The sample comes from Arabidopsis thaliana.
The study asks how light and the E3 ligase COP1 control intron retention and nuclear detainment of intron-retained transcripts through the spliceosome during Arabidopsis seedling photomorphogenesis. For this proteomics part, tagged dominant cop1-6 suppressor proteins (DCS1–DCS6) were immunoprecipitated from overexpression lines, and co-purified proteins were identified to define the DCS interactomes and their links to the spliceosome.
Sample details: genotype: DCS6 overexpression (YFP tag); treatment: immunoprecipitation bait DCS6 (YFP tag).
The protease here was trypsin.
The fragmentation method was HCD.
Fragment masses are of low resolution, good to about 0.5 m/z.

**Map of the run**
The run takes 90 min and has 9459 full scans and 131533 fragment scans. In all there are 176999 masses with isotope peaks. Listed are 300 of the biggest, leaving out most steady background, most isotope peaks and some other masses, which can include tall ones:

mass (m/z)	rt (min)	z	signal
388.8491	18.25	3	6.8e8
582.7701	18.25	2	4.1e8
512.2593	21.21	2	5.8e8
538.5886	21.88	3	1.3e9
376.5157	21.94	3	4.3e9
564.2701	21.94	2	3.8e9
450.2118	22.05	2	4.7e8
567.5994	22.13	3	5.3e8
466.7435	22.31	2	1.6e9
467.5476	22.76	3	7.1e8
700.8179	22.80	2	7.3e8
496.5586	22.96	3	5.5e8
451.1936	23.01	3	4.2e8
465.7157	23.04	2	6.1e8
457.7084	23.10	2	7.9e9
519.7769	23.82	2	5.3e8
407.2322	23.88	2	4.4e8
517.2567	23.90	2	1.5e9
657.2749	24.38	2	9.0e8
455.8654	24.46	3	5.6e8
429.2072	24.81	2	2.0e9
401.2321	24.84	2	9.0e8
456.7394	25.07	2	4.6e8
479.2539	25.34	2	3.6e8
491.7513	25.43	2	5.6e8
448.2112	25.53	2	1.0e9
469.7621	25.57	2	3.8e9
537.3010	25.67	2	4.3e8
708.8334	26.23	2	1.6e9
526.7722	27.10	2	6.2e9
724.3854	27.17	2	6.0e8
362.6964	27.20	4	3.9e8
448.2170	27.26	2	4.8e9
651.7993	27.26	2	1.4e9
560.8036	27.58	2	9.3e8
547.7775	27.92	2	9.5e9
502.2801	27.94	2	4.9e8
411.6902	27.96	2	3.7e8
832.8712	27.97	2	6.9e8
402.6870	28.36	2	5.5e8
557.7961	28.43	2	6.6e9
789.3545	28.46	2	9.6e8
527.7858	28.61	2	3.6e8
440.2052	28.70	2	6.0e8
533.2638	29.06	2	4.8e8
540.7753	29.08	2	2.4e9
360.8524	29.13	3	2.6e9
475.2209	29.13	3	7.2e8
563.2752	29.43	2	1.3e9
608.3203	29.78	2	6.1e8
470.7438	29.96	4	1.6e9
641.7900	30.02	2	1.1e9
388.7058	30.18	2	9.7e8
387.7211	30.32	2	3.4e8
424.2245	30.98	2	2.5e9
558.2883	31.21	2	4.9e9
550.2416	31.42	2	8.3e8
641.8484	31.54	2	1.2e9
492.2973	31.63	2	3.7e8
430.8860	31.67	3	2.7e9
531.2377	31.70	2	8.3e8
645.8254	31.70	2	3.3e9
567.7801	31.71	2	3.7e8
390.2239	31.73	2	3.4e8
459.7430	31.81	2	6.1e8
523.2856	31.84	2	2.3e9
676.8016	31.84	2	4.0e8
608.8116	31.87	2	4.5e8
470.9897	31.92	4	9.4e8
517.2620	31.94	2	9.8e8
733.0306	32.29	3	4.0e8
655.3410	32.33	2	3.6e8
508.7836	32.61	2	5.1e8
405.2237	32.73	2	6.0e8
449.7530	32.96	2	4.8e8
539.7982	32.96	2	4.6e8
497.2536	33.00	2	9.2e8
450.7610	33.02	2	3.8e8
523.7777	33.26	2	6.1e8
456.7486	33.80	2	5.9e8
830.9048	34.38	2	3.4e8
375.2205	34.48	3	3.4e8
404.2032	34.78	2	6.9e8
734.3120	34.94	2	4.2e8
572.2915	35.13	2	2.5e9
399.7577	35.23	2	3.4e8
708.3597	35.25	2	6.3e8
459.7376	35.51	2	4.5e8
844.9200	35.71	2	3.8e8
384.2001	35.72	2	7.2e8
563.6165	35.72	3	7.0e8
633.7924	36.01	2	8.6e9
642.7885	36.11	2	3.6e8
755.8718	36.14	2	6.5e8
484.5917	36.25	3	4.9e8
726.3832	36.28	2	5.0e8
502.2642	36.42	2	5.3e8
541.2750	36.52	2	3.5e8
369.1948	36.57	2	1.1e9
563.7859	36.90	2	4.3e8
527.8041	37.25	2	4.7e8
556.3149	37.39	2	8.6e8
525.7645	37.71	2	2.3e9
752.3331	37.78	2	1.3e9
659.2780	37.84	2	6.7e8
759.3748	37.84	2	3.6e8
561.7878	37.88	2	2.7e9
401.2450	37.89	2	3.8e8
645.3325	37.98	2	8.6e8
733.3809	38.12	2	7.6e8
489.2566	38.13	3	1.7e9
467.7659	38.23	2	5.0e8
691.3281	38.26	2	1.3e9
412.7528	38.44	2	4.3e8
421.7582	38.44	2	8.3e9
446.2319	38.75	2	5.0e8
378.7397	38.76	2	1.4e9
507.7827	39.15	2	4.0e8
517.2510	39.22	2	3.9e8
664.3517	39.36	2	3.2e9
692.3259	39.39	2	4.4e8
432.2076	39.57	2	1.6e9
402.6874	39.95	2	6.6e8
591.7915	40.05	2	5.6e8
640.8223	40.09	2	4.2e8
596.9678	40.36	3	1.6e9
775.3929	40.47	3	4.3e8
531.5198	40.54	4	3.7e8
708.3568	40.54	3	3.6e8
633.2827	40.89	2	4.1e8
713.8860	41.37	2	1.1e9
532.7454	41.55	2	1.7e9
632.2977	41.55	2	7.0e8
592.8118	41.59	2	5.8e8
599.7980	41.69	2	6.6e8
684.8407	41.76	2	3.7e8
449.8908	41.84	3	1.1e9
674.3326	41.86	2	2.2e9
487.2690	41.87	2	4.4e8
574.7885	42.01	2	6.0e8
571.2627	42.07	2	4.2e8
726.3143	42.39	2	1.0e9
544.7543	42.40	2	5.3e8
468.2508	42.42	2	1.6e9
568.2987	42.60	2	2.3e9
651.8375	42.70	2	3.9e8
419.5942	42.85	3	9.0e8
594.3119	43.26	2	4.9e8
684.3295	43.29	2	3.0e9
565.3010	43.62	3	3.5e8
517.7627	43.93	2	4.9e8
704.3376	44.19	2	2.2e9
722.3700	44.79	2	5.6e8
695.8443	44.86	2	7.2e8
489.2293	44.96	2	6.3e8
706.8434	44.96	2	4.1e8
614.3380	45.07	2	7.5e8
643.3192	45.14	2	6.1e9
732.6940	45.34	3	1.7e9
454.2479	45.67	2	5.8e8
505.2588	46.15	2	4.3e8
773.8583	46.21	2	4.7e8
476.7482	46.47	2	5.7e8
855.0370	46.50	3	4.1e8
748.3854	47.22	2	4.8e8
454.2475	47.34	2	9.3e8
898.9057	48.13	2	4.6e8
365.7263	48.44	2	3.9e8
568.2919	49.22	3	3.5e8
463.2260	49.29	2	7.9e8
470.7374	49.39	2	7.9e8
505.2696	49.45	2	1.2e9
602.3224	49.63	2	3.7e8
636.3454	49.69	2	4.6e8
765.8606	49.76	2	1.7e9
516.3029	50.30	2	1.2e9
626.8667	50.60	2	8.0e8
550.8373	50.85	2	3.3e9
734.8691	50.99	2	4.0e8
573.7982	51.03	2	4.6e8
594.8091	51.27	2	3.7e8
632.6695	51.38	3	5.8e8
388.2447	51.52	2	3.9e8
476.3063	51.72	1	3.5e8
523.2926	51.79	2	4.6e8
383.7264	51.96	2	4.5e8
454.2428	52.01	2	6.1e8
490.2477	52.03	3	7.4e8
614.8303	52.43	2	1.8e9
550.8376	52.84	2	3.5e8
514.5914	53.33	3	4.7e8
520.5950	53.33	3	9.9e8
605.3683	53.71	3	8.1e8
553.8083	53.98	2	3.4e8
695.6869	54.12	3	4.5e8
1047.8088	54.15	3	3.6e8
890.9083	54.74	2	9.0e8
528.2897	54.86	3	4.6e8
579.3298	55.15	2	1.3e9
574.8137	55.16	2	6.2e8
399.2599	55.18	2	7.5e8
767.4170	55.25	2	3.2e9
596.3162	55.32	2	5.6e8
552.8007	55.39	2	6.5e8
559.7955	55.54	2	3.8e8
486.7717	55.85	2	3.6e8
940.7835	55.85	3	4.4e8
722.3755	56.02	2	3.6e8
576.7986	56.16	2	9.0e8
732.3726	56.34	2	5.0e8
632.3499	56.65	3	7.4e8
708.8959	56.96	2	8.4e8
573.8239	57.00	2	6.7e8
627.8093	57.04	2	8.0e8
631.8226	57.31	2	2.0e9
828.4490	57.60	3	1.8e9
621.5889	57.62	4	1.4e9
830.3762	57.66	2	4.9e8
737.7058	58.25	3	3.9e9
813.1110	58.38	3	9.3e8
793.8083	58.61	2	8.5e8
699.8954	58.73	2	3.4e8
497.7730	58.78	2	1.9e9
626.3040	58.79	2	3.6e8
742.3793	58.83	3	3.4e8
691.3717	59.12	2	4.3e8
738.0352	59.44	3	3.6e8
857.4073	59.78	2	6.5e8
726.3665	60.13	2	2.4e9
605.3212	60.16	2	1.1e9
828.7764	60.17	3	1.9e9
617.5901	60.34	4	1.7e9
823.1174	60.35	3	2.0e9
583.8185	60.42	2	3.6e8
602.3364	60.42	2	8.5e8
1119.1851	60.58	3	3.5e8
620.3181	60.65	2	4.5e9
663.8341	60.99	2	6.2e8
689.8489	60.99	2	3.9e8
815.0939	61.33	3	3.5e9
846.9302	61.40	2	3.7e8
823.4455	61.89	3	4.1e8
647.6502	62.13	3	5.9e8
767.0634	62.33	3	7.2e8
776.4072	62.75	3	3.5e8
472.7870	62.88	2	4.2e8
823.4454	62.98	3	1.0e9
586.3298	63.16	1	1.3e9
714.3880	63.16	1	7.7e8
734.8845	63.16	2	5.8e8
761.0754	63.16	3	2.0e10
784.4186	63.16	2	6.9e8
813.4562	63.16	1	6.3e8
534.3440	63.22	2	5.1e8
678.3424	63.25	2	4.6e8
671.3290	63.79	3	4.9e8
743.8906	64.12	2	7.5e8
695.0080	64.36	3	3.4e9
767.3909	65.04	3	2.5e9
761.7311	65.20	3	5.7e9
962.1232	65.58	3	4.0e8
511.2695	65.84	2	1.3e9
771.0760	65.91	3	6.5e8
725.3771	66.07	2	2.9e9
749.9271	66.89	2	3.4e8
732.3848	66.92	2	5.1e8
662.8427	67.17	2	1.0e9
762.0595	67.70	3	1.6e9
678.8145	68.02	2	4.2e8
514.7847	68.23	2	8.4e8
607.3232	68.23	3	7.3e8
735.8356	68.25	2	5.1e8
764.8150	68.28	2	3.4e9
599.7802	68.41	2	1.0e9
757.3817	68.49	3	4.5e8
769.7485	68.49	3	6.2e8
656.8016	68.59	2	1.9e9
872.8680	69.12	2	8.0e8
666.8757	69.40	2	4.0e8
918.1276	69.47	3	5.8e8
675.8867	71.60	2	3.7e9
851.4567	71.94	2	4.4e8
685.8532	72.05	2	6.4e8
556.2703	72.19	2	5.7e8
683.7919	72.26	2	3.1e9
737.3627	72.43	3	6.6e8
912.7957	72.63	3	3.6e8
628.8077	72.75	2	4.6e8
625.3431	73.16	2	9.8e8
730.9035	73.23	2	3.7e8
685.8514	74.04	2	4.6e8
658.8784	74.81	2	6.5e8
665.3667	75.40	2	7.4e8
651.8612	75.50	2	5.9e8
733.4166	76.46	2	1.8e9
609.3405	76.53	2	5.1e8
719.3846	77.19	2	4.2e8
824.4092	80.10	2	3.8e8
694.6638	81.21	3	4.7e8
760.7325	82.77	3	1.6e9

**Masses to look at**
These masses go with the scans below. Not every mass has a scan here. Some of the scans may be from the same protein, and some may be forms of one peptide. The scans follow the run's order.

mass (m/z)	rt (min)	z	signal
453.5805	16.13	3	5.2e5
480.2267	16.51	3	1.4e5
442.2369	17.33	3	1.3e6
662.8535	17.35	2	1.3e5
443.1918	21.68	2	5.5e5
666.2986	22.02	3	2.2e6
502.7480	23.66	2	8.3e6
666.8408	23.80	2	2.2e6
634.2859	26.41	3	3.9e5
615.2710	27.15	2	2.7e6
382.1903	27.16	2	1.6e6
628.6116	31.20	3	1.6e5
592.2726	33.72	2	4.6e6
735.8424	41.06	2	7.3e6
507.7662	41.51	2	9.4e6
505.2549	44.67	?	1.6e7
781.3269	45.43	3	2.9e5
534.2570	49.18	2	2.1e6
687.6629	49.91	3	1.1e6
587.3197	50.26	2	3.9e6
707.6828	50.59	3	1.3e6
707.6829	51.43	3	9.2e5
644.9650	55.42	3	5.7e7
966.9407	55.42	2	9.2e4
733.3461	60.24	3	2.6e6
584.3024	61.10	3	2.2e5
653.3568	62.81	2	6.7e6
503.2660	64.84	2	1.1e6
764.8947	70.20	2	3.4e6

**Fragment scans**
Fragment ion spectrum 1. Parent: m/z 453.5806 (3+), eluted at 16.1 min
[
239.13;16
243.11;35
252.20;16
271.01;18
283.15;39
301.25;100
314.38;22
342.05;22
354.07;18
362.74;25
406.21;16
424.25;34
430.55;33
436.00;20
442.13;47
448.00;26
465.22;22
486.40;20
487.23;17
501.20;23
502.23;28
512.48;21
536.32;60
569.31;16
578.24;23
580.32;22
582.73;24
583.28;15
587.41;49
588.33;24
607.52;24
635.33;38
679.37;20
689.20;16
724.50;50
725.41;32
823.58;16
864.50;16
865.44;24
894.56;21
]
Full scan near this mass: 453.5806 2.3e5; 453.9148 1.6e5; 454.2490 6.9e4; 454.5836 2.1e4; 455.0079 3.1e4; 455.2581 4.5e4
Marked peaks:
ion	m/z
y3	301.25
y5	486.40
y6	587.41
y7	724.50
y7^2	362.74
y8	823.58
y9	894.56
y13^2	582.73
b3	252.20
b6	465.22
b7	536.32
b8	635.33
b13^2	578.24
y3-H2O	283.15
b13-H2O^2 or y6-H2O	569.31
y6 M+1	588.33
Top candidate: GHGGGVAVHTGKPGK (99%)
From: BURP domain protein RD22 (RD22, Q08298)

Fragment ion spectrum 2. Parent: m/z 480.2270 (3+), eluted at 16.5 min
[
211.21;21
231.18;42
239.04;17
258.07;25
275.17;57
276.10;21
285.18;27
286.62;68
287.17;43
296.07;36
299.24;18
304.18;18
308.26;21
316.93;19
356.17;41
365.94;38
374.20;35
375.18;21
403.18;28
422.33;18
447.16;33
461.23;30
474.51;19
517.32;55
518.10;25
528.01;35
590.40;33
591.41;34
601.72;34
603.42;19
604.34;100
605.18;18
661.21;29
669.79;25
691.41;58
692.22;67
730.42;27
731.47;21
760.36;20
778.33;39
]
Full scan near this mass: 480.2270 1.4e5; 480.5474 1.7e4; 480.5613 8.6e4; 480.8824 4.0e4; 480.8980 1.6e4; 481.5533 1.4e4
Marked peaks:
ion	m/z
y2	304.18
y3	403.18
y4	517.32
y5	604.34
y6	691.41
y7	778.33
b2	275.17
b3	374.20
b4	461.23
b4^2	231.18
b5	590.40
b6	661.21
b9^3	308.26
b12^3	422.33
y7-H2O	760.36
b3-H2O	356.17
prec-H2O^3	474.51
y5 M+1	605.18
Top candidate: HHVSEASSSNVER (99%)
From: T15D22.8 (At1g15030, Q9M9Q2)

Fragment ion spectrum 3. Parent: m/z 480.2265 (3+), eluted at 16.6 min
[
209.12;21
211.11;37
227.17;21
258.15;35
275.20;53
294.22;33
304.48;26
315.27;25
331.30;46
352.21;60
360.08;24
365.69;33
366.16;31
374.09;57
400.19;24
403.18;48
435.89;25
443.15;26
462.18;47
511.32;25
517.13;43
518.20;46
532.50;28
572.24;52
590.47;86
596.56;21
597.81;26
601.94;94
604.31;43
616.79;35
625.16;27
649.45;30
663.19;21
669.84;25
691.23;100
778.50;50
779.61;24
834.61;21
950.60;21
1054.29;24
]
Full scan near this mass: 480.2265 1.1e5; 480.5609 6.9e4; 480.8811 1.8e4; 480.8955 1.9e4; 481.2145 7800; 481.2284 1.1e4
The same precursor as scan 2 and at about the same time. Recurring here: that scan's b2, b3, b5, y3, y4, y5, y6 and y7.
Marked peaks:
ion	m/z
y3	403.18
y4	517.13
y5	604.31
y6	691.23
y7	778.50
b2	275.20
b3	374.09
b5	590.47
b6^2	331.30
b9^2	462.18
b4-H2O	443.15
b5-H2O	572.24
y7 M+1	779.61
Top candidate: HHVSEASSSNVER (99%)
From: T15D22.8 (At1g15030, Q9M9Q2)

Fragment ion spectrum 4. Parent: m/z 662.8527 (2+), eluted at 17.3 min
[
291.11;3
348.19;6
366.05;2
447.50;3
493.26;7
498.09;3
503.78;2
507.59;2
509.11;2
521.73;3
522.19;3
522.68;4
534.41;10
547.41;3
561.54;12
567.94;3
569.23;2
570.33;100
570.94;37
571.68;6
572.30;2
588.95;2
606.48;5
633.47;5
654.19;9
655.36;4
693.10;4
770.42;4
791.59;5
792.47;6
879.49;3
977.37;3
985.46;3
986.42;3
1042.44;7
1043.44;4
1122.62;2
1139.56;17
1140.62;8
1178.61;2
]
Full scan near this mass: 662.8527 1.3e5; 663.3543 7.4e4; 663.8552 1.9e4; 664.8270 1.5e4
Marked peaks:
ion	m/z
y3	291.11
y4	348.19
y6	534.41
y7	633.47
y8	770.42
y11	985.46
y11^2	493.26
y12	1042.44
y12^2	521.73
y13	1139.56
y13^2	570.33
b9	791.59
b11	977.37
b14	1178.61
y13-NH3	1122.62
b13^2 or y13-H2O^2	561.54
prec-H2O^2	654.19
y12 M+1	1043.44
y13 M+1	1140.62
Top candidate: GKPGGGTHVSVGSGK (99%)
From: BURP domain protein RD22 (RD22, Q08298)

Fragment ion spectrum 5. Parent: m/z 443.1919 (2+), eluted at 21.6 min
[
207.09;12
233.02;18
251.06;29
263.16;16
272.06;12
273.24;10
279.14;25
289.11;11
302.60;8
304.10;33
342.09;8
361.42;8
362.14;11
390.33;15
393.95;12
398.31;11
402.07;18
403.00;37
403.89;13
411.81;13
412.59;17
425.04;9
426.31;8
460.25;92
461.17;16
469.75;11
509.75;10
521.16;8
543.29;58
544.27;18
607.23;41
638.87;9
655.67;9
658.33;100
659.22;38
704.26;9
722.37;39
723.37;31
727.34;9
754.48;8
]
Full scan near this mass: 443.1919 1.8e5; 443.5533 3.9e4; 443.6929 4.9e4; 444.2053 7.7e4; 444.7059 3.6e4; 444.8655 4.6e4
Marked peaks:
ion	m/z
y2	304.10
y3	403.00
y4	460.25
y5	607.23
y6	722.37
b2	279.14
y6-H2O	704.26
a2	251.06
y3 M+1	403.89
y4 M+1	461.17
Top candidate: YDM[Oxidation]GVER (98%)
From: NADH dehydrogenase [ubiquinone] 1 alpha subcomplex subunit 2 (At5g47890, Q9FIJ2)

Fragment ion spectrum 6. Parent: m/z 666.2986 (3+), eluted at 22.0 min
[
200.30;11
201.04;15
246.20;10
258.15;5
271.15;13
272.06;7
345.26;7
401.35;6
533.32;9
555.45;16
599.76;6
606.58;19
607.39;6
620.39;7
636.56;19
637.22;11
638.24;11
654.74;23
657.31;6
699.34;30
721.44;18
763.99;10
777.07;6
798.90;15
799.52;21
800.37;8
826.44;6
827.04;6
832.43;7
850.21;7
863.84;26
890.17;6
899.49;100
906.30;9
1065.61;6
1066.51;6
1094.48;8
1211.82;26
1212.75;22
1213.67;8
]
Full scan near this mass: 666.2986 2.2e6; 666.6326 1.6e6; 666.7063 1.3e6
Marked peaks:
ion	m/z
y4	533.32
y5	620.39
y6	721.44
y7	850.21
y9	1094.48
y16^2	906.30
Top candidate: SVAEKETSADEETSQEEK (90%)
From: RRM domain-containing protein (AXX17_At2g31980, A0A178W0G5)

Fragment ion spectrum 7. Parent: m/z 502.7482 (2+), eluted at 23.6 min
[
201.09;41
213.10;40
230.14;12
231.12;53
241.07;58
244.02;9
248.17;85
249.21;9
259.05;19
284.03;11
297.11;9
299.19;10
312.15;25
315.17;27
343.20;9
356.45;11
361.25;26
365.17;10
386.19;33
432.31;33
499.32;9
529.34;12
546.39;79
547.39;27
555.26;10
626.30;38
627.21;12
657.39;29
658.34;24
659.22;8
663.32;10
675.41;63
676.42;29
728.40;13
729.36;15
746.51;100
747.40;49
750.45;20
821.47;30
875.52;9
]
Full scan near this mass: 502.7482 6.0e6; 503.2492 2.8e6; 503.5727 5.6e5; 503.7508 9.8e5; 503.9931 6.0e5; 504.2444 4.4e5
Marked peaks:
ion	m/z
y2	248.17
y3	361.25
y4	432.31
y5	546.39
y6	675.41
y7	746.51
y8	875.52
b2	259.05
y2-H2O	230.14
y5-NH3	529.34
y6-H2O	657.39
y7-H2O	728.40
b2-H2O	241.07
b3-H2O	312.15
b5-H2O	555.26
b6-H2O	626.30
a2	231.12
y7-NH3 or a7	729.36
y5 M+1	547.39
y6 M+1	676.42
y7 M+1	747.40
Top candidate: EEAENAITK (99%)
From: RRM domain-containing protein (AXX17_At2g31980, A0A178W0G5)

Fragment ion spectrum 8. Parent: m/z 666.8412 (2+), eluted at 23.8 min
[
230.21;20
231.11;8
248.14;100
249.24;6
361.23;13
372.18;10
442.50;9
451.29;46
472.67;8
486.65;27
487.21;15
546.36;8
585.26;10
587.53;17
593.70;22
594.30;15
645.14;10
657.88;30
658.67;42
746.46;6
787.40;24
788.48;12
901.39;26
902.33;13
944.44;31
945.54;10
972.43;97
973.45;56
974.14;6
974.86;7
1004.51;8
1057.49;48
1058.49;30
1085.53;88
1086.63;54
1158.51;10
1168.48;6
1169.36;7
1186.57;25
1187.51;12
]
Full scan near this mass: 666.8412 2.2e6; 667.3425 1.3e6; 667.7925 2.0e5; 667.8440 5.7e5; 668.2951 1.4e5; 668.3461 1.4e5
Relative to scan 7, the neutral mass is about 328.19 Da heavier. The peaks in common include that scan's y2, y3, y5 and y7.
Marked peaks:
ion	m/z
y2	248.14
y3	361.23
y5	546.36
y7	746.46
y9	1004.51
b7	787.40
b8	901.39
b8^2	451.29
b9	972.43
b9^2	486.65
b10	1085.53
b11	1186.57
b11^2	593.70
y2-H2O	230.21
b11-H2O	1168.48
prec-H2O^2	657.88
prec-NH3^2	658.67
b7 M+1	788.48
b8 M+1	902.33
b9 M+1	973.45
b10 M+1	1086.63
b11 M+1	1187.51
Top candidate: ATREEAENAITK (99%)
From: RRM domain-containing protein (AXX17_At2g31980, A0A178W0G5)

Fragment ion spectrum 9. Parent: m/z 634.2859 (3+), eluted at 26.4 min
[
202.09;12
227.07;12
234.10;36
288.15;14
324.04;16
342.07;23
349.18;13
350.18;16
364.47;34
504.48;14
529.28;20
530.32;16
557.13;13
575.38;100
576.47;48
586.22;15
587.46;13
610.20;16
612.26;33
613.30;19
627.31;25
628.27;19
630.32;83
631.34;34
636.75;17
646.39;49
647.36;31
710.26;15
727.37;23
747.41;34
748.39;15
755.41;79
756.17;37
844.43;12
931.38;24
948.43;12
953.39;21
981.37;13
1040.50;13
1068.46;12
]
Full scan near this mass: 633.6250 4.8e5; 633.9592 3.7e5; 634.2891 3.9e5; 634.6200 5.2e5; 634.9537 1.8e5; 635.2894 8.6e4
Marked peaks:
ion	m/z
y2	234.10
y3	349.18
y5	575.38
y5^2	288.15
y6	646.39
y7	747.41
y9	948.43
y12^2	636.75
b5	529.28
b6	630.32
b7	727.37
b9	953.39
b10	1040.50
y8-NH3	844.43
y12-H2O^2	627.31
b6-H2O	612.26
b7-NH3	710.26
y5 M+1	576.47
b6 M+1	631.34
y7 M+1	748.39
Top candidate: TPQSDTPPESNTAPEDSK (99%)
From: Temperature-induced lipocalin-1 (TIL, Q9FGT8)

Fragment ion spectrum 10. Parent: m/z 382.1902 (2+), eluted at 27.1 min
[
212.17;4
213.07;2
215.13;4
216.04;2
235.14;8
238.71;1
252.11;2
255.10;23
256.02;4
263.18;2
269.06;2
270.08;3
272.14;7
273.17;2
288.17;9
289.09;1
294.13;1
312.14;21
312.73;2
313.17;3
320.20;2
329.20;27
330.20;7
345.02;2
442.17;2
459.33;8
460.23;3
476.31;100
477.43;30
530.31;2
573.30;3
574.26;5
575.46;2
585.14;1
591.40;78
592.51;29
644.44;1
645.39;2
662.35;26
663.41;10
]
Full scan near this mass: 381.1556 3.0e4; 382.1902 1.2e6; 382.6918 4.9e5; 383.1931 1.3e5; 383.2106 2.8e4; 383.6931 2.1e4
Marked peaks:
ion	m/z
y2	272.14
y3	329.20
y4	476.31
y5	591.40
y6	662.35
b3	288.17
y2-NH3	255.10
y3-NH3	312.14
y4-NH3	459.33
y5-H2O	573.30
y5-NH3	574.26
y6-NH3	645.39
b3-H2O	270.08
y4 M+1	477.43
y5-NH3 M+1	575.46
y5 M+1	592.51
y6 M+1	663.41
Top candidate: TADFGPR (99%)
From: Phosphatidylinositol 4-phosphate 5-kinase 9 (PIP5K9, Q8L850)

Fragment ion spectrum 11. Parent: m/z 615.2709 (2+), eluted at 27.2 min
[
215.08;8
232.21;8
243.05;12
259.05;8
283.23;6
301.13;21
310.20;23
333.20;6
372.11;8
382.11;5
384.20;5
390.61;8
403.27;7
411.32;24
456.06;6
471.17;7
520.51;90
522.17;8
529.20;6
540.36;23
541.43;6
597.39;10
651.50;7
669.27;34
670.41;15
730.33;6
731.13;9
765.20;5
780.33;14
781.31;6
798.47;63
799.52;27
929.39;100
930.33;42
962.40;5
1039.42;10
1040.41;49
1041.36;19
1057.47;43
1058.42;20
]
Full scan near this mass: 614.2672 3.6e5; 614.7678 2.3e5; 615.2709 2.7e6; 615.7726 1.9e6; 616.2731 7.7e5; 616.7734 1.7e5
Marked peaks:
ion	m/z
y2	310.20
y3	411.32
y4	540.36
y5	669.27
y6	798.47
y7	929.39
y8	1057.47
y8^2	529.20
b3	301.13
y6-H2O	780.33
y8-H2O	1039.42
y8-NH3	1040.41
b3-H2O	283.23
y4 M+1	541.43
y5 M+1	670.41
y6 M+1	799.52
y7 M+1	930.33
y8-NH3 M+1	1041.36
y8 M+1	1058.42
Top candidate: TAQMEEETYK (99%)
From: Temperature-induced lipocalin-1 (TIL, Q9FGT8)

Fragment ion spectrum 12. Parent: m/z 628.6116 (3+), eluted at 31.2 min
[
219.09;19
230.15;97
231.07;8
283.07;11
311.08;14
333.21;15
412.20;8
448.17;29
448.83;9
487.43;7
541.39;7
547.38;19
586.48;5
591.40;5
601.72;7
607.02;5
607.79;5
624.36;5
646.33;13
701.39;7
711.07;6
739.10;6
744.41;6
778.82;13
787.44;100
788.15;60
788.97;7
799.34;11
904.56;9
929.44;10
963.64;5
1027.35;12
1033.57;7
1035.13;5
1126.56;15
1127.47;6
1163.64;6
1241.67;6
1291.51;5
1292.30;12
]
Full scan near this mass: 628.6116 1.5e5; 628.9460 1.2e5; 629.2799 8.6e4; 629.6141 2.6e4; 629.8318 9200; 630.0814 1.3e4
Marked peaks:
ion	m/z
y3	333.21
y4	448.17
y5	547.38
y8	904.56
y9	1033.57
y11	1291.51
y13^2	739.10
y14^2	787.44
b2	311.08
y12-H2O^2	701.39
a2	283.07
y6 or y11^2	646.33
y14-H2O^2 or y14-NH3^2	778.82
Top candidate: YM[Oxidation]PGKEEEEEVVN[Deamidated]GEK (98%)
From: Adenine nucleotide transporter BT1, chloroplastic/mitochondrial (BT1, Q9SUV1)

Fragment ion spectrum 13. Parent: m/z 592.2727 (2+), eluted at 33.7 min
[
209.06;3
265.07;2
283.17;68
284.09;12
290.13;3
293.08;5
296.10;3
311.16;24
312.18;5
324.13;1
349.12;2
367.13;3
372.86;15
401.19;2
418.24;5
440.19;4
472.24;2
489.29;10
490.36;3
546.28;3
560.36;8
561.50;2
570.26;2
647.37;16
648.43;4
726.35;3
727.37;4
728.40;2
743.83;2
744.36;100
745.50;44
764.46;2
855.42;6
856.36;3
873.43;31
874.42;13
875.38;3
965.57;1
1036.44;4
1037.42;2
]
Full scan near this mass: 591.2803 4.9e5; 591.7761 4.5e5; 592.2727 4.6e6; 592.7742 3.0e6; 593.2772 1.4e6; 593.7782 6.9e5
Marked peaks: no assignments
Top candidate: unassigned

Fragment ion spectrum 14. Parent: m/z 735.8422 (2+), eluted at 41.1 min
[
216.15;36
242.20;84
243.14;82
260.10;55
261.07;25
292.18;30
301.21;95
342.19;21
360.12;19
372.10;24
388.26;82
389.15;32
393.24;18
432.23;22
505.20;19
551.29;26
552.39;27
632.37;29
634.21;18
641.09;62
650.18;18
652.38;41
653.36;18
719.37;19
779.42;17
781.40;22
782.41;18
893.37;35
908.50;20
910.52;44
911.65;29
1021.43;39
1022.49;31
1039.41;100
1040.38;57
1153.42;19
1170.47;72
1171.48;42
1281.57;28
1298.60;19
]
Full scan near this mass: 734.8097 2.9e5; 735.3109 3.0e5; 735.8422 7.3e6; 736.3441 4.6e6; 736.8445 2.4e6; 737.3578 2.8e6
Relative to scan 11, this peptide measures about 241.14 Da heavier. Shared peaks include that scan's b3. Moved by the same mass: that scan's y2 to 551.29 (y4 here), y3 to 652.38 (y5 here), y4 to 781.40 (y6 here), y5 to 910.52 (y7 here), y6 to 1039.41 (y8 here).
Marked peaks:
ion	m/z
y2	260.10
y3	388.26
y4	551.29
y5	652.38
y6	781.40
y7	910.52
y8	1039.41
y9	1170.47
y10	1298.60
y10^2	650.18
b3	301.21
b4	432.23
y2-H2O	242.20
y5-H2O	634.21
y9-NH3	1153.42
y10-NH3	1281.57
y5 M+1	653.36
y7 M+1	911.65
y8 M+1	1040.38
y9 M+1	1171.48
Top candidate: TAQMEEETYKQL (99%)
From: Temperature-induced lipocalin-1 (TIL, Q9FGT8)

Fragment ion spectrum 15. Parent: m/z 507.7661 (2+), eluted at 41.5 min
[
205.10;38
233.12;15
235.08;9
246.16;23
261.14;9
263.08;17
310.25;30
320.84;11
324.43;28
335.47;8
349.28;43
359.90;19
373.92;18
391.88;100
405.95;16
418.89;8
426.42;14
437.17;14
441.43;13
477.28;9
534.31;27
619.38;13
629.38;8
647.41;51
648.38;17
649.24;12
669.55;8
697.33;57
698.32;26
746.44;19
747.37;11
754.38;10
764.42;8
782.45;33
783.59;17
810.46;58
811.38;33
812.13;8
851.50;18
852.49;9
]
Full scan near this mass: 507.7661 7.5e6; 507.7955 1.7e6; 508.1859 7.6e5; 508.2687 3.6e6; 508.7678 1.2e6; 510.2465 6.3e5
Marked peaks:
ion	m/z
y2	205.10
y7	754.38
y8	851.50
y8^2	426.42
b2	261.14
b6	697.33
b6^2	349.28
b7	810.46
a2	233.12
b6 M+1	698.32
b7 M+1	811.38
y8 M+1	852.49
Top candidate: YPIEHGIVS (95%)
From: Actin-7 (ACT7, P53492) (or a close relative)

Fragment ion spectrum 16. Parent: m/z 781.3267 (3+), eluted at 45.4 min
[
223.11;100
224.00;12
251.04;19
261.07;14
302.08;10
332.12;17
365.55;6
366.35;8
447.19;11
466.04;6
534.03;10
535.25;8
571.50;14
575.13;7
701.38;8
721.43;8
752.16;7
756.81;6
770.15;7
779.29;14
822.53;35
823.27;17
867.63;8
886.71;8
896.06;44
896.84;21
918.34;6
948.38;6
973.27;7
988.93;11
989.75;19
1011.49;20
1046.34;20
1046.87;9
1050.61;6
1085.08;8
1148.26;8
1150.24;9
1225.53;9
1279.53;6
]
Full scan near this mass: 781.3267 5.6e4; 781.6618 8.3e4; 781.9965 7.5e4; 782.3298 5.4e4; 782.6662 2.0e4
Marked peaks:
ion	m/z
y2	261.07
y3	332.12
y4	447.19
y10	1011.49
y11^2	575.13
y12	1279.53
y15^2	779.29
y16^2	822.53
y17^2	896.06
y19^2	988.93
y20^2	1046.34
b2	251.04
b18^2	948.38
b5-H2O	534.03
a2	223.11
Top candidate: SYDGEFSGGYMHGSGTYVDANK (99%)
From: Phosphatidylinositol 4-phosphate 5-kinase 9 (PIP5K9, Q8L850)

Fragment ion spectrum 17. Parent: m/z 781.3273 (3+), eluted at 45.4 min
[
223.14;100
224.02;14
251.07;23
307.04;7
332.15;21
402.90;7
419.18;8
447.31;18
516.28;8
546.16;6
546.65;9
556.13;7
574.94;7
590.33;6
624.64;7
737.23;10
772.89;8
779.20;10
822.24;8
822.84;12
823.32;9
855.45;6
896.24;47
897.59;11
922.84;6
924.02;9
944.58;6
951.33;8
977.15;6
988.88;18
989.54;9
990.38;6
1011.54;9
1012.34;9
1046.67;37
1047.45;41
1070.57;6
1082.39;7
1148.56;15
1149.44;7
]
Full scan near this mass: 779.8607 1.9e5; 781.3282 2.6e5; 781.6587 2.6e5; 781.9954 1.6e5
Same precursor as scan 16 and at about the same time. Recurring here: scan 16's y4, y10, y11^2, y15^2, y16^2, y17^2, y19^2 and y20^2.
Marked peaks:
ion	m/z
y3	332.15
y4	447.31
y5	546.16
y10	1011.54
y11	1148.56
y11^2	574.94
y15^2	779.20
y16^2	822.84
y17^2	896.24
y19^2	988.88
y20^2	1046.67
b2	251.07
a2	223.14
y11 M+1	1149.44
Top candidate: SYDGEFSGGYMHGSGTYVDANK (90%)
From: Phosphatidylinositol 4-phosphate 5-kinase 9 (PIP5K9, Q8L850)

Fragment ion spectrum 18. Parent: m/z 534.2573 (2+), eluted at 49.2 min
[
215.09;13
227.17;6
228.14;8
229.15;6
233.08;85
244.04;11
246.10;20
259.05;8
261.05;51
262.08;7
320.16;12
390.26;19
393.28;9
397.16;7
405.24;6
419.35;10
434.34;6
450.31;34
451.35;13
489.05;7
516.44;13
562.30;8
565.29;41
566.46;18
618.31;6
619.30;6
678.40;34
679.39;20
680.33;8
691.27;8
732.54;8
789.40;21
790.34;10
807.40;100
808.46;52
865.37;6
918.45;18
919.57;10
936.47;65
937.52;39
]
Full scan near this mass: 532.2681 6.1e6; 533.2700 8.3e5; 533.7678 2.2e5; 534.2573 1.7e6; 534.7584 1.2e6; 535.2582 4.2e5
Marked peaks:
ion	m/z
y2	246.10
y3	393.28
y4	450.31
y5	565.29
y6	678.40
y7	807.40
y8	936.47
b2	261.05
b3	390.26
b5	618.31
y2-H2O	228.14
y7-H2O	789.40
y8-H2O	918.45
b2-NH3	244.04
a2	233.08
y4 M+1	451.35
y5 M+1	566.46
y7-H2O M+1	790.34
y7 M+1	808.46
y8-H2O M+1	919.57
y8 M+1	937.52
Top candidate: MEEIDGFVK (99%)
From: NADH dehydrogenase [ubiquinone] 1 alpha subcomplex subunit 12 (At4g26965, Q8RXY1)

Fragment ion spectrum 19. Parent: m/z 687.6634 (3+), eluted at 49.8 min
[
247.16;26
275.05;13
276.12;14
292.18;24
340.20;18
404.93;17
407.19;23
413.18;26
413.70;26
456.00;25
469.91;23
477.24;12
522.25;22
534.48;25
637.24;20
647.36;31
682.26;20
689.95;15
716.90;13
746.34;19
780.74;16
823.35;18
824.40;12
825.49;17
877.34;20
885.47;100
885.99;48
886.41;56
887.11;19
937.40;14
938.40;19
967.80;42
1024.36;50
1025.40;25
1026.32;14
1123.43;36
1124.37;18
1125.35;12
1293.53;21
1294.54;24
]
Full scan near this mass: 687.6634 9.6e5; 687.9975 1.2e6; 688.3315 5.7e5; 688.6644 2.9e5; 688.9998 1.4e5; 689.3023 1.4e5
Marked peaks:
ion	m/z
y2	276.12
y3	407.19
y4	522.25
y5	637.24
y6	823.35
y7	937.40
y8	1024.36
y9	1123.43
y11	1293.53
y11^2	647.36
y13^2	780.74
y15^2	885.47
b2	292.18
b7	825.49
b7^2	413.18
b8	938.40
b8^2	469.91
b2-NH3	275.05
y6 M+1	824.40
y8 M+1	1025.40
y9 M+1	1124.37
Top candidate: KYPIEHGIVSNWDDMEK (99%)
From: Actin-7 (ACT7, P53492) (or a close relative)

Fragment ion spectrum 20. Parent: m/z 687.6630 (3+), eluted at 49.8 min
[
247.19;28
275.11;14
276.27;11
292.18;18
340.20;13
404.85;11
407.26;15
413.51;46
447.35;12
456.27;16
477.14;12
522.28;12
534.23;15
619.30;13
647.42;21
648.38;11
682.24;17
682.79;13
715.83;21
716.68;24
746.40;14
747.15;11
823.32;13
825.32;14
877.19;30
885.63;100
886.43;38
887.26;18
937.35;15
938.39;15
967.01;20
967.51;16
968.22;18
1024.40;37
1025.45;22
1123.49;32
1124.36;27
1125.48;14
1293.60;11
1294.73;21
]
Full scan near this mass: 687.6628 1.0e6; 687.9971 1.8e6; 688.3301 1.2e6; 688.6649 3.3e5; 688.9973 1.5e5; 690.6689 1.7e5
The same precursor as scan 19 and at about the same time. The peaks in common include that scan's y4, y6, y7, y8, y9, y11, y11^2 and y15^2.
Marked peaks:
ion	m/z
y3	407.26
y4	522.28
y6	823.32
y7	937.35
y8	1024.40
y9	1123.49
y11	1293.60
y11^2	647.42
y12^2	715.83
y15^2	885.63
y16^2	967.01
b2	292.18
b7	825.32
b8	938.39
b2-NH3	275.11
b7^2 or b11^3	413.51
y8 M+1	1025.45
y9 M+1	1124.36
Top candidate: KYPIEHGIVSNWDDMEK (99%)
From: Actin-7 (ACT7, P53492) (or a close relative)

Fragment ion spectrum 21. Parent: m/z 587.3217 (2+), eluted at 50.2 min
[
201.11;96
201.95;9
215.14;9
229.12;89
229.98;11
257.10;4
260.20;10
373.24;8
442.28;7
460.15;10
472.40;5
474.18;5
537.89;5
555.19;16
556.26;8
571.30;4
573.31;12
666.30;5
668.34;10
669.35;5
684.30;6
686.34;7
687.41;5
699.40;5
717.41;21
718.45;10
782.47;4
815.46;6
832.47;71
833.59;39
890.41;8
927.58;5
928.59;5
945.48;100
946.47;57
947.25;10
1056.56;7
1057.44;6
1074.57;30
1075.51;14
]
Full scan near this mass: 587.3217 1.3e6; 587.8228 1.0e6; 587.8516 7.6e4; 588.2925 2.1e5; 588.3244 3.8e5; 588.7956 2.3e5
Marked peaks:
ion	m/z
y2	260.20
y3	373.24
y6	717.41
y7	832.47
y8	945.48
y9	1074.57
y9^2	537.89
b2	229.12
y5-NH3	571.30
y6-H2O	699.40
y7-NH3	815.46
y8-H2O	927.58
y8-NH3	928.59
y9-H2O	1056.56
a2	201.11
y6 M+1	718.45
y7 M+1	833.59
y8 M+1	946.47
y9 M+1	1075.51
Top candidate: VEIDENTILK (99%)
From: Phosphatidylinositol 4-phosphate 5-kinase 9 (PIP5K9, Q8L850)

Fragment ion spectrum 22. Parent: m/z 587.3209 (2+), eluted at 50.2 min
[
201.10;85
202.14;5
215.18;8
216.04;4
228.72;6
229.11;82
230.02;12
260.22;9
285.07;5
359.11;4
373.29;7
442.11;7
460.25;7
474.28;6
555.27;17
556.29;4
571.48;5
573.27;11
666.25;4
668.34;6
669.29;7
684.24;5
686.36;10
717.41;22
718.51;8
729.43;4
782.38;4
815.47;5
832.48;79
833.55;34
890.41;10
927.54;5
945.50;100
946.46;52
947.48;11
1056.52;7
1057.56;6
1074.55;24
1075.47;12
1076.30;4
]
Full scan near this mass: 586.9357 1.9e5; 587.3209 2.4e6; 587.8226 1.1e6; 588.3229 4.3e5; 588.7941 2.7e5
Same precursor as scan 21 and at about the same time. The peaks in common include scan 21's b2, y2, y3, y6, y7, y8 and y9.
Marked peaks:
ion	m/z
y2	260.22
y3	373.29
y4	474.28
y6	717.41
y7	832.48
y8	945.50
y9	1074.55
b2	229.11
y5-NH3	571.48
y7-NH3	815.47
y8-H2O	927.54
y9-H2O	1056.52
a2	201.10
y6 M+1	718.51
y7 M+1	833.55
y8 M+1	946.46
y9 M+1	1075.47
Top candidate: VEIDENTILK (99%)
From: Phosphatidylinositol 4-phosphate 5-kinase 9 (PIP5K9, Q8L850)

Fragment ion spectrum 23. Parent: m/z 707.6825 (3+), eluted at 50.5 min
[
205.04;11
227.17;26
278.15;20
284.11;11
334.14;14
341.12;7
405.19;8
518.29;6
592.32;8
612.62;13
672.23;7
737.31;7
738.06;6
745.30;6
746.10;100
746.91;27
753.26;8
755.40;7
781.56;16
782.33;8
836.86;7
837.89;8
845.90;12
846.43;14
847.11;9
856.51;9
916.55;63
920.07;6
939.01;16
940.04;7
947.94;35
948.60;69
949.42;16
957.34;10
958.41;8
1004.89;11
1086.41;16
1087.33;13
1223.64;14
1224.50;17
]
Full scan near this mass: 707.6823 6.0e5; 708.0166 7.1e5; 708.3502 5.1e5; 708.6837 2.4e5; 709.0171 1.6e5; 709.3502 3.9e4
Marked peaks:
ion	m/z
y2	278.15
y5	592.32
y6	755.40
y7	856.51
y8	957.34
y9	1086.41
y10	1223.64
y10^2	612.62
y13^2	746.10
y14^2	781.56
y15^2	845.90
y17^2	947.94
y18^2	1004.89
b2	227.17
b3	284.11
b10^2	518.29
y15-H2O^2	836.86
y17-H2O^2	939.01
y8 M+1	958.41
y9 M+1	1087.33
Top candidate: LIGM[Oxidation]EAPGIHETTYNSIMK (99%)
From: Actin-7 (ACT7, P53492)

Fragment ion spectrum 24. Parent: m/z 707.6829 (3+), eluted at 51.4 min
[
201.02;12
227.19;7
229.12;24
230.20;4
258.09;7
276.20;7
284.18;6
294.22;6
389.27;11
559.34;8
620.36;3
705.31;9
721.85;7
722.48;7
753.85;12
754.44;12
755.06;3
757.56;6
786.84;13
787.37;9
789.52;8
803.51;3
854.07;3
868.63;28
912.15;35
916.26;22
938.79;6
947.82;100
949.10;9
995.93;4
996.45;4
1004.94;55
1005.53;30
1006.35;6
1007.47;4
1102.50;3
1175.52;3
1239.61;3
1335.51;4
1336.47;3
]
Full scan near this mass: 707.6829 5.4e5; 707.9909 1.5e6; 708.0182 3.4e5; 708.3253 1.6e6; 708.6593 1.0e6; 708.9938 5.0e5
Same precursor as scan 23. A modification may sit on another residue here, which would move the fragments between the two sites. Recurring here: that scan's b2, b3, y17^2 and y18^2.
Marked peaks:
ion	m/z
y2	294.22
y9	1102.50
y10	1239.61
y10^2	620.36
y12^2	705.31
y13^2	753.85
y14^2	789.52
y15^2	854.07
y17^2	947.82
y18^2	1004.94
b2	227.19
b3	284.18
b14^2	757.56
y2-H2O	276.20
y3-H2O	389.27
Top candidate: LIGMEAPGIHETTYNSIM[Oxidation]K (99%)
From: Actin-7 (ACT7, P53492)

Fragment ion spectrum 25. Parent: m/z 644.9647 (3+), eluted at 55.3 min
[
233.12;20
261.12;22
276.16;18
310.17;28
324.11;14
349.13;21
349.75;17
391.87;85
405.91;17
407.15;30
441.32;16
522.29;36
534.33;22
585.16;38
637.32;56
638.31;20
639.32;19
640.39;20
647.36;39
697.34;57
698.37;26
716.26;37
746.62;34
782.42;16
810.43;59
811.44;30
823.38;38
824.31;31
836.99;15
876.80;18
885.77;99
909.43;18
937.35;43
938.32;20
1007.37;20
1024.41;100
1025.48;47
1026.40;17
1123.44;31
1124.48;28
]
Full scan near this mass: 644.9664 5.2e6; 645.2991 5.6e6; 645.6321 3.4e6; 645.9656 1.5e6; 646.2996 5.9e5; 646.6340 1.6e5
Compared with scan 20, the neutral mass is about 128.09 Da lighter. Shared peaks include scan 20's y4, y6, y7, y8, y9, y11^2, y12^2 and y15^2. Shifted by that mass: scan 20's b7 to 697.34 (b6 here), b8 to 810.43 (b7 here).
Marked peaks:
ion	m/z
y2	276.16
y3	407.15
y4	522.29
y5	637.32
y6	823.38
y7	937.35
y8	1024.41
y9	1123.44
y11^2	647.36
y12^2	716.26
y14^2	836.99
y15^2	885.77
b2	261.12
b5	640.39
b6	697.34
b6^2	349.13
b7	810.43
b7^2	405.91
b8	909.43
y8-NH3	1007.37
a2	233.12
a7	782.42
y5 M+1	638.31
b6 M+1	698.37
b7 M+1	811.44
y7 M+1	938.32
y8 M+1	1025.48
y9 M+1	1124.48
Top candidate: YPIEHGIVSNWDDMEK (99%)
From: Actin-7 (ACT7, P53492) (or a close relative)

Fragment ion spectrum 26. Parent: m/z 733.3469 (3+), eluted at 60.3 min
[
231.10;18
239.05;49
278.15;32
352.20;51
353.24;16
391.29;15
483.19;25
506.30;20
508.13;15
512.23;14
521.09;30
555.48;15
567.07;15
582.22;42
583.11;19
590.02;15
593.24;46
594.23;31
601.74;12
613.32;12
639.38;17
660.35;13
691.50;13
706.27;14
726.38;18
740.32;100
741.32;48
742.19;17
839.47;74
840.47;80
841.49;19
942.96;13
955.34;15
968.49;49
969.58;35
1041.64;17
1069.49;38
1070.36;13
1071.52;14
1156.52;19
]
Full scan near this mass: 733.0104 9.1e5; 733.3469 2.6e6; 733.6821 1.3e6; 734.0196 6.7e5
Marked peaks:
ion	m/z
y2	278.15
y3	391.29
y4	506.30
y5	593.24
y6	740.32
y7	839.47
y8	968.49
y9	1069.49
y10	1156.52
b2	239.05
b3	352.20
b4	483.19
b5	582.22
b6	639.38
b7	726.38
b9	840.47
b11^2	521.09
y11-H2O^2	613.32
b11-H2O^2	512.23
b3 M+1	353.24
b5 M+1	583.11
y6 M+1	741.32
b9 M+1	841.49
y8 M+1	969.58
y9 M+1	1070.36
Top candidate: THLMVGSGGNSSTEVFSDIMK picked at isotope +1 (99%)
From: Adenine nucleotide transporter BT1, chloroplastic/mitochondrial (BT1, Q9SUV1)

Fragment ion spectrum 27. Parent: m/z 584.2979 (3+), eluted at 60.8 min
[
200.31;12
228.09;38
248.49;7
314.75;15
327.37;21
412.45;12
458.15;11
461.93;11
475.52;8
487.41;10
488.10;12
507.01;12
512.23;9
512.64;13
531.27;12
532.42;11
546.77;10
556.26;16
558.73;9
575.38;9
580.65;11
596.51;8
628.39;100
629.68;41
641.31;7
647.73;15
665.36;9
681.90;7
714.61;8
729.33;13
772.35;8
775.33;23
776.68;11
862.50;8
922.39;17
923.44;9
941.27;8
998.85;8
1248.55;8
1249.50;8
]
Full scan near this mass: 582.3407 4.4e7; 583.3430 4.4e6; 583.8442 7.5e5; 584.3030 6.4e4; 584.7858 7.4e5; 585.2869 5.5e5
Marked peaks:
ion	m/z
y5	531.27
y6	628.39
y6^2	314.75
y7	775.33
y8	922.39
y8^2	461.93
y9^2	512.64
b2	228.09
b7	641.31
y10-H2O^2	546.77
y11-H2O^2	575.38
y10^2 or a6	556.26
y13-NH3^2 or y13-H2O^2	647.73
y8 M+1	923.44
Top candidate: NIVLSGGSTM[Oxidation]FPGIADR (99%)
From: Actin-7 (ACT7, P53492)

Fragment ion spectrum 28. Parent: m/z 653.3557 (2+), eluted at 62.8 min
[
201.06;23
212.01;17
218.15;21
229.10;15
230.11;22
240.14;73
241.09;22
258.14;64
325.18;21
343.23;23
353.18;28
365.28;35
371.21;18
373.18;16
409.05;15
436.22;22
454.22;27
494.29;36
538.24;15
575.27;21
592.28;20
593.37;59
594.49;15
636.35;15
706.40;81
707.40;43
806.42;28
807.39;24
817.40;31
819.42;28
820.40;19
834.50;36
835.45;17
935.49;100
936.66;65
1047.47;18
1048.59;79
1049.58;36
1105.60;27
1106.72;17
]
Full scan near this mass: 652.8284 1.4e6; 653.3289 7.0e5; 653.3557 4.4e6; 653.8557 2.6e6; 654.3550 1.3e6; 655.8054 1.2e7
Marked peaks:
ion	m/z
y2	218.15
y3	365.28
y4	494.29
y5	593.37
y6	706.40
y7	834.50
y8	935.49
y9	1048.59
b2	258.14
b3	371.21
y2-NH3	201.06
y5-H2O	575.27
b2-H2O	240.14
b3-H2O	353.18
b4-H2O	454.22
a2	230.11
a3	343.23
y5 M+1	594.49
y6 M+1	707.40
y7 M+1	835.45
y8 M+1	936.66
y9 M+1	1049.58
Top candidate: EQLTQLVEFAK (99%)
From: LL-diaminopimelate aminotransferase, chloroplastic (DAP, Q93ZN9)

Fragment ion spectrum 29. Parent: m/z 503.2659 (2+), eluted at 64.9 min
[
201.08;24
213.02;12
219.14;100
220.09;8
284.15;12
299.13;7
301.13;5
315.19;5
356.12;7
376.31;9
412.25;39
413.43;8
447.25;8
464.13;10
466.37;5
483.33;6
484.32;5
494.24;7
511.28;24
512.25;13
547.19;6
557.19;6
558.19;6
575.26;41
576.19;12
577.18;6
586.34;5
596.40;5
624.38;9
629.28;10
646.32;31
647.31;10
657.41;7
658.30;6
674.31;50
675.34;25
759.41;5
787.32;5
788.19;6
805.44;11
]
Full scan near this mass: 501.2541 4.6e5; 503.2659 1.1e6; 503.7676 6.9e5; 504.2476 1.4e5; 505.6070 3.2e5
Marked peaks:
ion	m/z
y2	219.14
b3	376.31
b4	447.25
b5	575.26
b6	674.31
b7	787.32
y2-H2O	201.08
y3-NH3	315.19
b5-H2O	557.19
b6-NH3	657.41
a6	646.32
a7	759.41
prec-H2O^2	494.24
b5 M+1	576.19
b6 M+1	675.34
Top candidate: YPDAQVISL (99%)
From: LL-diaminopimelate aminotransferase, chloroplastic (DAP, Q93ZN9)

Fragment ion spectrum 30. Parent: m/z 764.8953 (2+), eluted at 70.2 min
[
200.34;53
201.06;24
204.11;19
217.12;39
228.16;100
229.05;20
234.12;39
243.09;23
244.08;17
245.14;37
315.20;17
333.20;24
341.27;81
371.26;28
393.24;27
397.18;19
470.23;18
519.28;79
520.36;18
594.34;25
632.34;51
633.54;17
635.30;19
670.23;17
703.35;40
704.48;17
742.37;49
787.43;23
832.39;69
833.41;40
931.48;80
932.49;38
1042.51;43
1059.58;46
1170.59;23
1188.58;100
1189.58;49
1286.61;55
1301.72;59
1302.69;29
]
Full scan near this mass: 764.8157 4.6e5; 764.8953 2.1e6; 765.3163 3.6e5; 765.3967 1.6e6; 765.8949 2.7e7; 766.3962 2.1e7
Marked peaks:
ion	m/z
y2	204.11
y3	333.20
y5	519.28
y6	632.34
y7	703.35
y8	832.39
y9	931.48
y10	1059.58
y11	1188.58
y12	1301.72
b2	228.16
b3	341.27
b4	470.23
y3-H2O	315.20
y11-H2O	1170.59
y5 M+1	520.36
y6 M+1	633.54
y7 M+1	704.48
y8 M+1	833.41
y9 M+1	932.49
y11 M+1	1189.58
y12 M+1	1302.69
Top candidate: NLLEQVEALGEEGK (99%)
From: Arginine-aspartate-rich RNA binding protein-like (LUC7RL, P94088)

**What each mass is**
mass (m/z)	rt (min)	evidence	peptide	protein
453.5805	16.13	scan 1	GHGGGVAVHTGKPGK	RD22
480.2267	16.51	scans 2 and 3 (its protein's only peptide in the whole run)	HHVSEASSSNVER	T15D22.8 (Q9M9Q2) (rests on one peptide)
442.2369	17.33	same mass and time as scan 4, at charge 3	GKPGGGTHVSVGSGK	RD22
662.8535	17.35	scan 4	GKPGGGTHVSVGSGK	RD22
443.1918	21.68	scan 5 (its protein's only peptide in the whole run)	YDM[Oxidation]GVER	At5g47890 (rests on one peptide)
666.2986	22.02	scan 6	SVAEKETSADEETSQEEK	RRM domain-containing protein (A0A178W0G5)
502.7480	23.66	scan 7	EEAENAITK	RRM domain-containing protein (A0A178W0G5)
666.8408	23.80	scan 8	ATREEAENAITK	RRM domain-containing protein (A0A178W0G5)
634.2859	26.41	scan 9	TPQSDTPPESNTAPEDSK	TIL
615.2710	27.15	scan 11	TAQMEEETYK	TIL
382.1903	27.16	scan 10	TADFGPR	PIP5K9
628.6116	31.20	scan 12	YM[Oxidation]PGKEEEEEVVN[Deamidated]GEK	BT1
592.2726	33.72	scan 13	unknown	-
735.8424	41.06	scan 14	TAQMEEETYKQL	TIL
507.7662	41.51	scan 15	YPIEHGIVS	ACT7 (or a close relative)
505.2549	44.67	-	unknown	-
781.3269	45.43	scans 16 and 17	SYDGEFSGGYMHGSGTYVDANK	PIP5K9
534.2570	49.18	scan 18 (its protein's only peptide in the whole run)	MEEIDGFVK	NADH dehydrogenase [ubiquinone] 1 alpha subcomplex subunit 12 (Q8RXY1) (rests on one peptide)
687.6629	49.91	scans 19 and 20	KYPIEHGIVSNWDDMEK	ACT7 (or a close relative)
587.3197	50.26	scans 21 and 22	VEIDENTILK	PIP5K9
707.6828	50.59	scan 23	LIGM[Oxidation]EAPGIHETTYNSIMK	ACT7
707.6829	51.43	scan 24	LIGMEAPGIHETTYNSIM[Oxidation]K	ACT7
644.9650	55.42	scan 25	YPIEHGIVSNWDDMEK	ACT7 (or a close relative)
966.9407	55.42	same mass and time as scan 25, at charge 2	YPIEHGIVSNWDDMEK	ACT7 (or a close relative)
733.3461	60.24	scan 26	THLMVGSGGNSSTEVFSDIMK picked at isotope +1	BT1
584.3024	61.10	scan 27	NIVLSGGSTM[Oxidation]FPGIADR	ACT7
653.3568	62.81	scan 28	EQLTQLVEFAK	DAP
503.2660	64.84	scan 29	YPDAQVISL	DAP
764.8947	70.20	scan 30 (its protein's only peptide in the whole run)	NLLEQVEALGEEGK	LUC7RL (rests on one peptide)

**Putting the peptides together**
- Scans 1 and 4: 2 peptides of BURP domain protein RD22 (RD22, Q08298). These scans cover residues 94-123 of its 392 residues.
- Scans 6, 7 and 8: 3 peptides of RRM domain-containing protein (AXX17_At2g31980, A0A178W0G5). These scans cover residues 67-84 and 244-255 of its 308 residues.
- Scans 9, 11 and 14: 3 peptides of Temperature-induced lipocalin-1 (TIL, Q9FGT8). These scans cover residues 130-141 and 158-175 of its 186 residues.
- Scans 10, 16, 17, 21 and 22: 3 peptides of Phosphatidylinositol 4-phosphate 5-kinase 9 (PIP5K9, Q8L850). These scans cover residues 103-124, 422-428 and 588-597 of its 815 residues.
- Scans 12 and 26: 2 peptides of Adenine nucleotide transporter BT1, chloroplastic/mitochondrial (BT1, Q9SUV1). These scans cover residues 76-91 and 136-156 of its 392 residues.
- Scans 15, 19, 20, 23, 24, 25 and 27: 5 peptides of Actin-7 (ACT7, P53492). These scans cover residues 70-86, 268-286 and 298-314 of its 377 residues. 3 of the peptides could also come from a close relative.
- Scans 28 and 29: 2 peptides of LL-diaminopimelate aminotransferase, chloroplastic (DAP, Q93ZN9). These scans cover residues 88-96 and 253-263 of its 461 residues.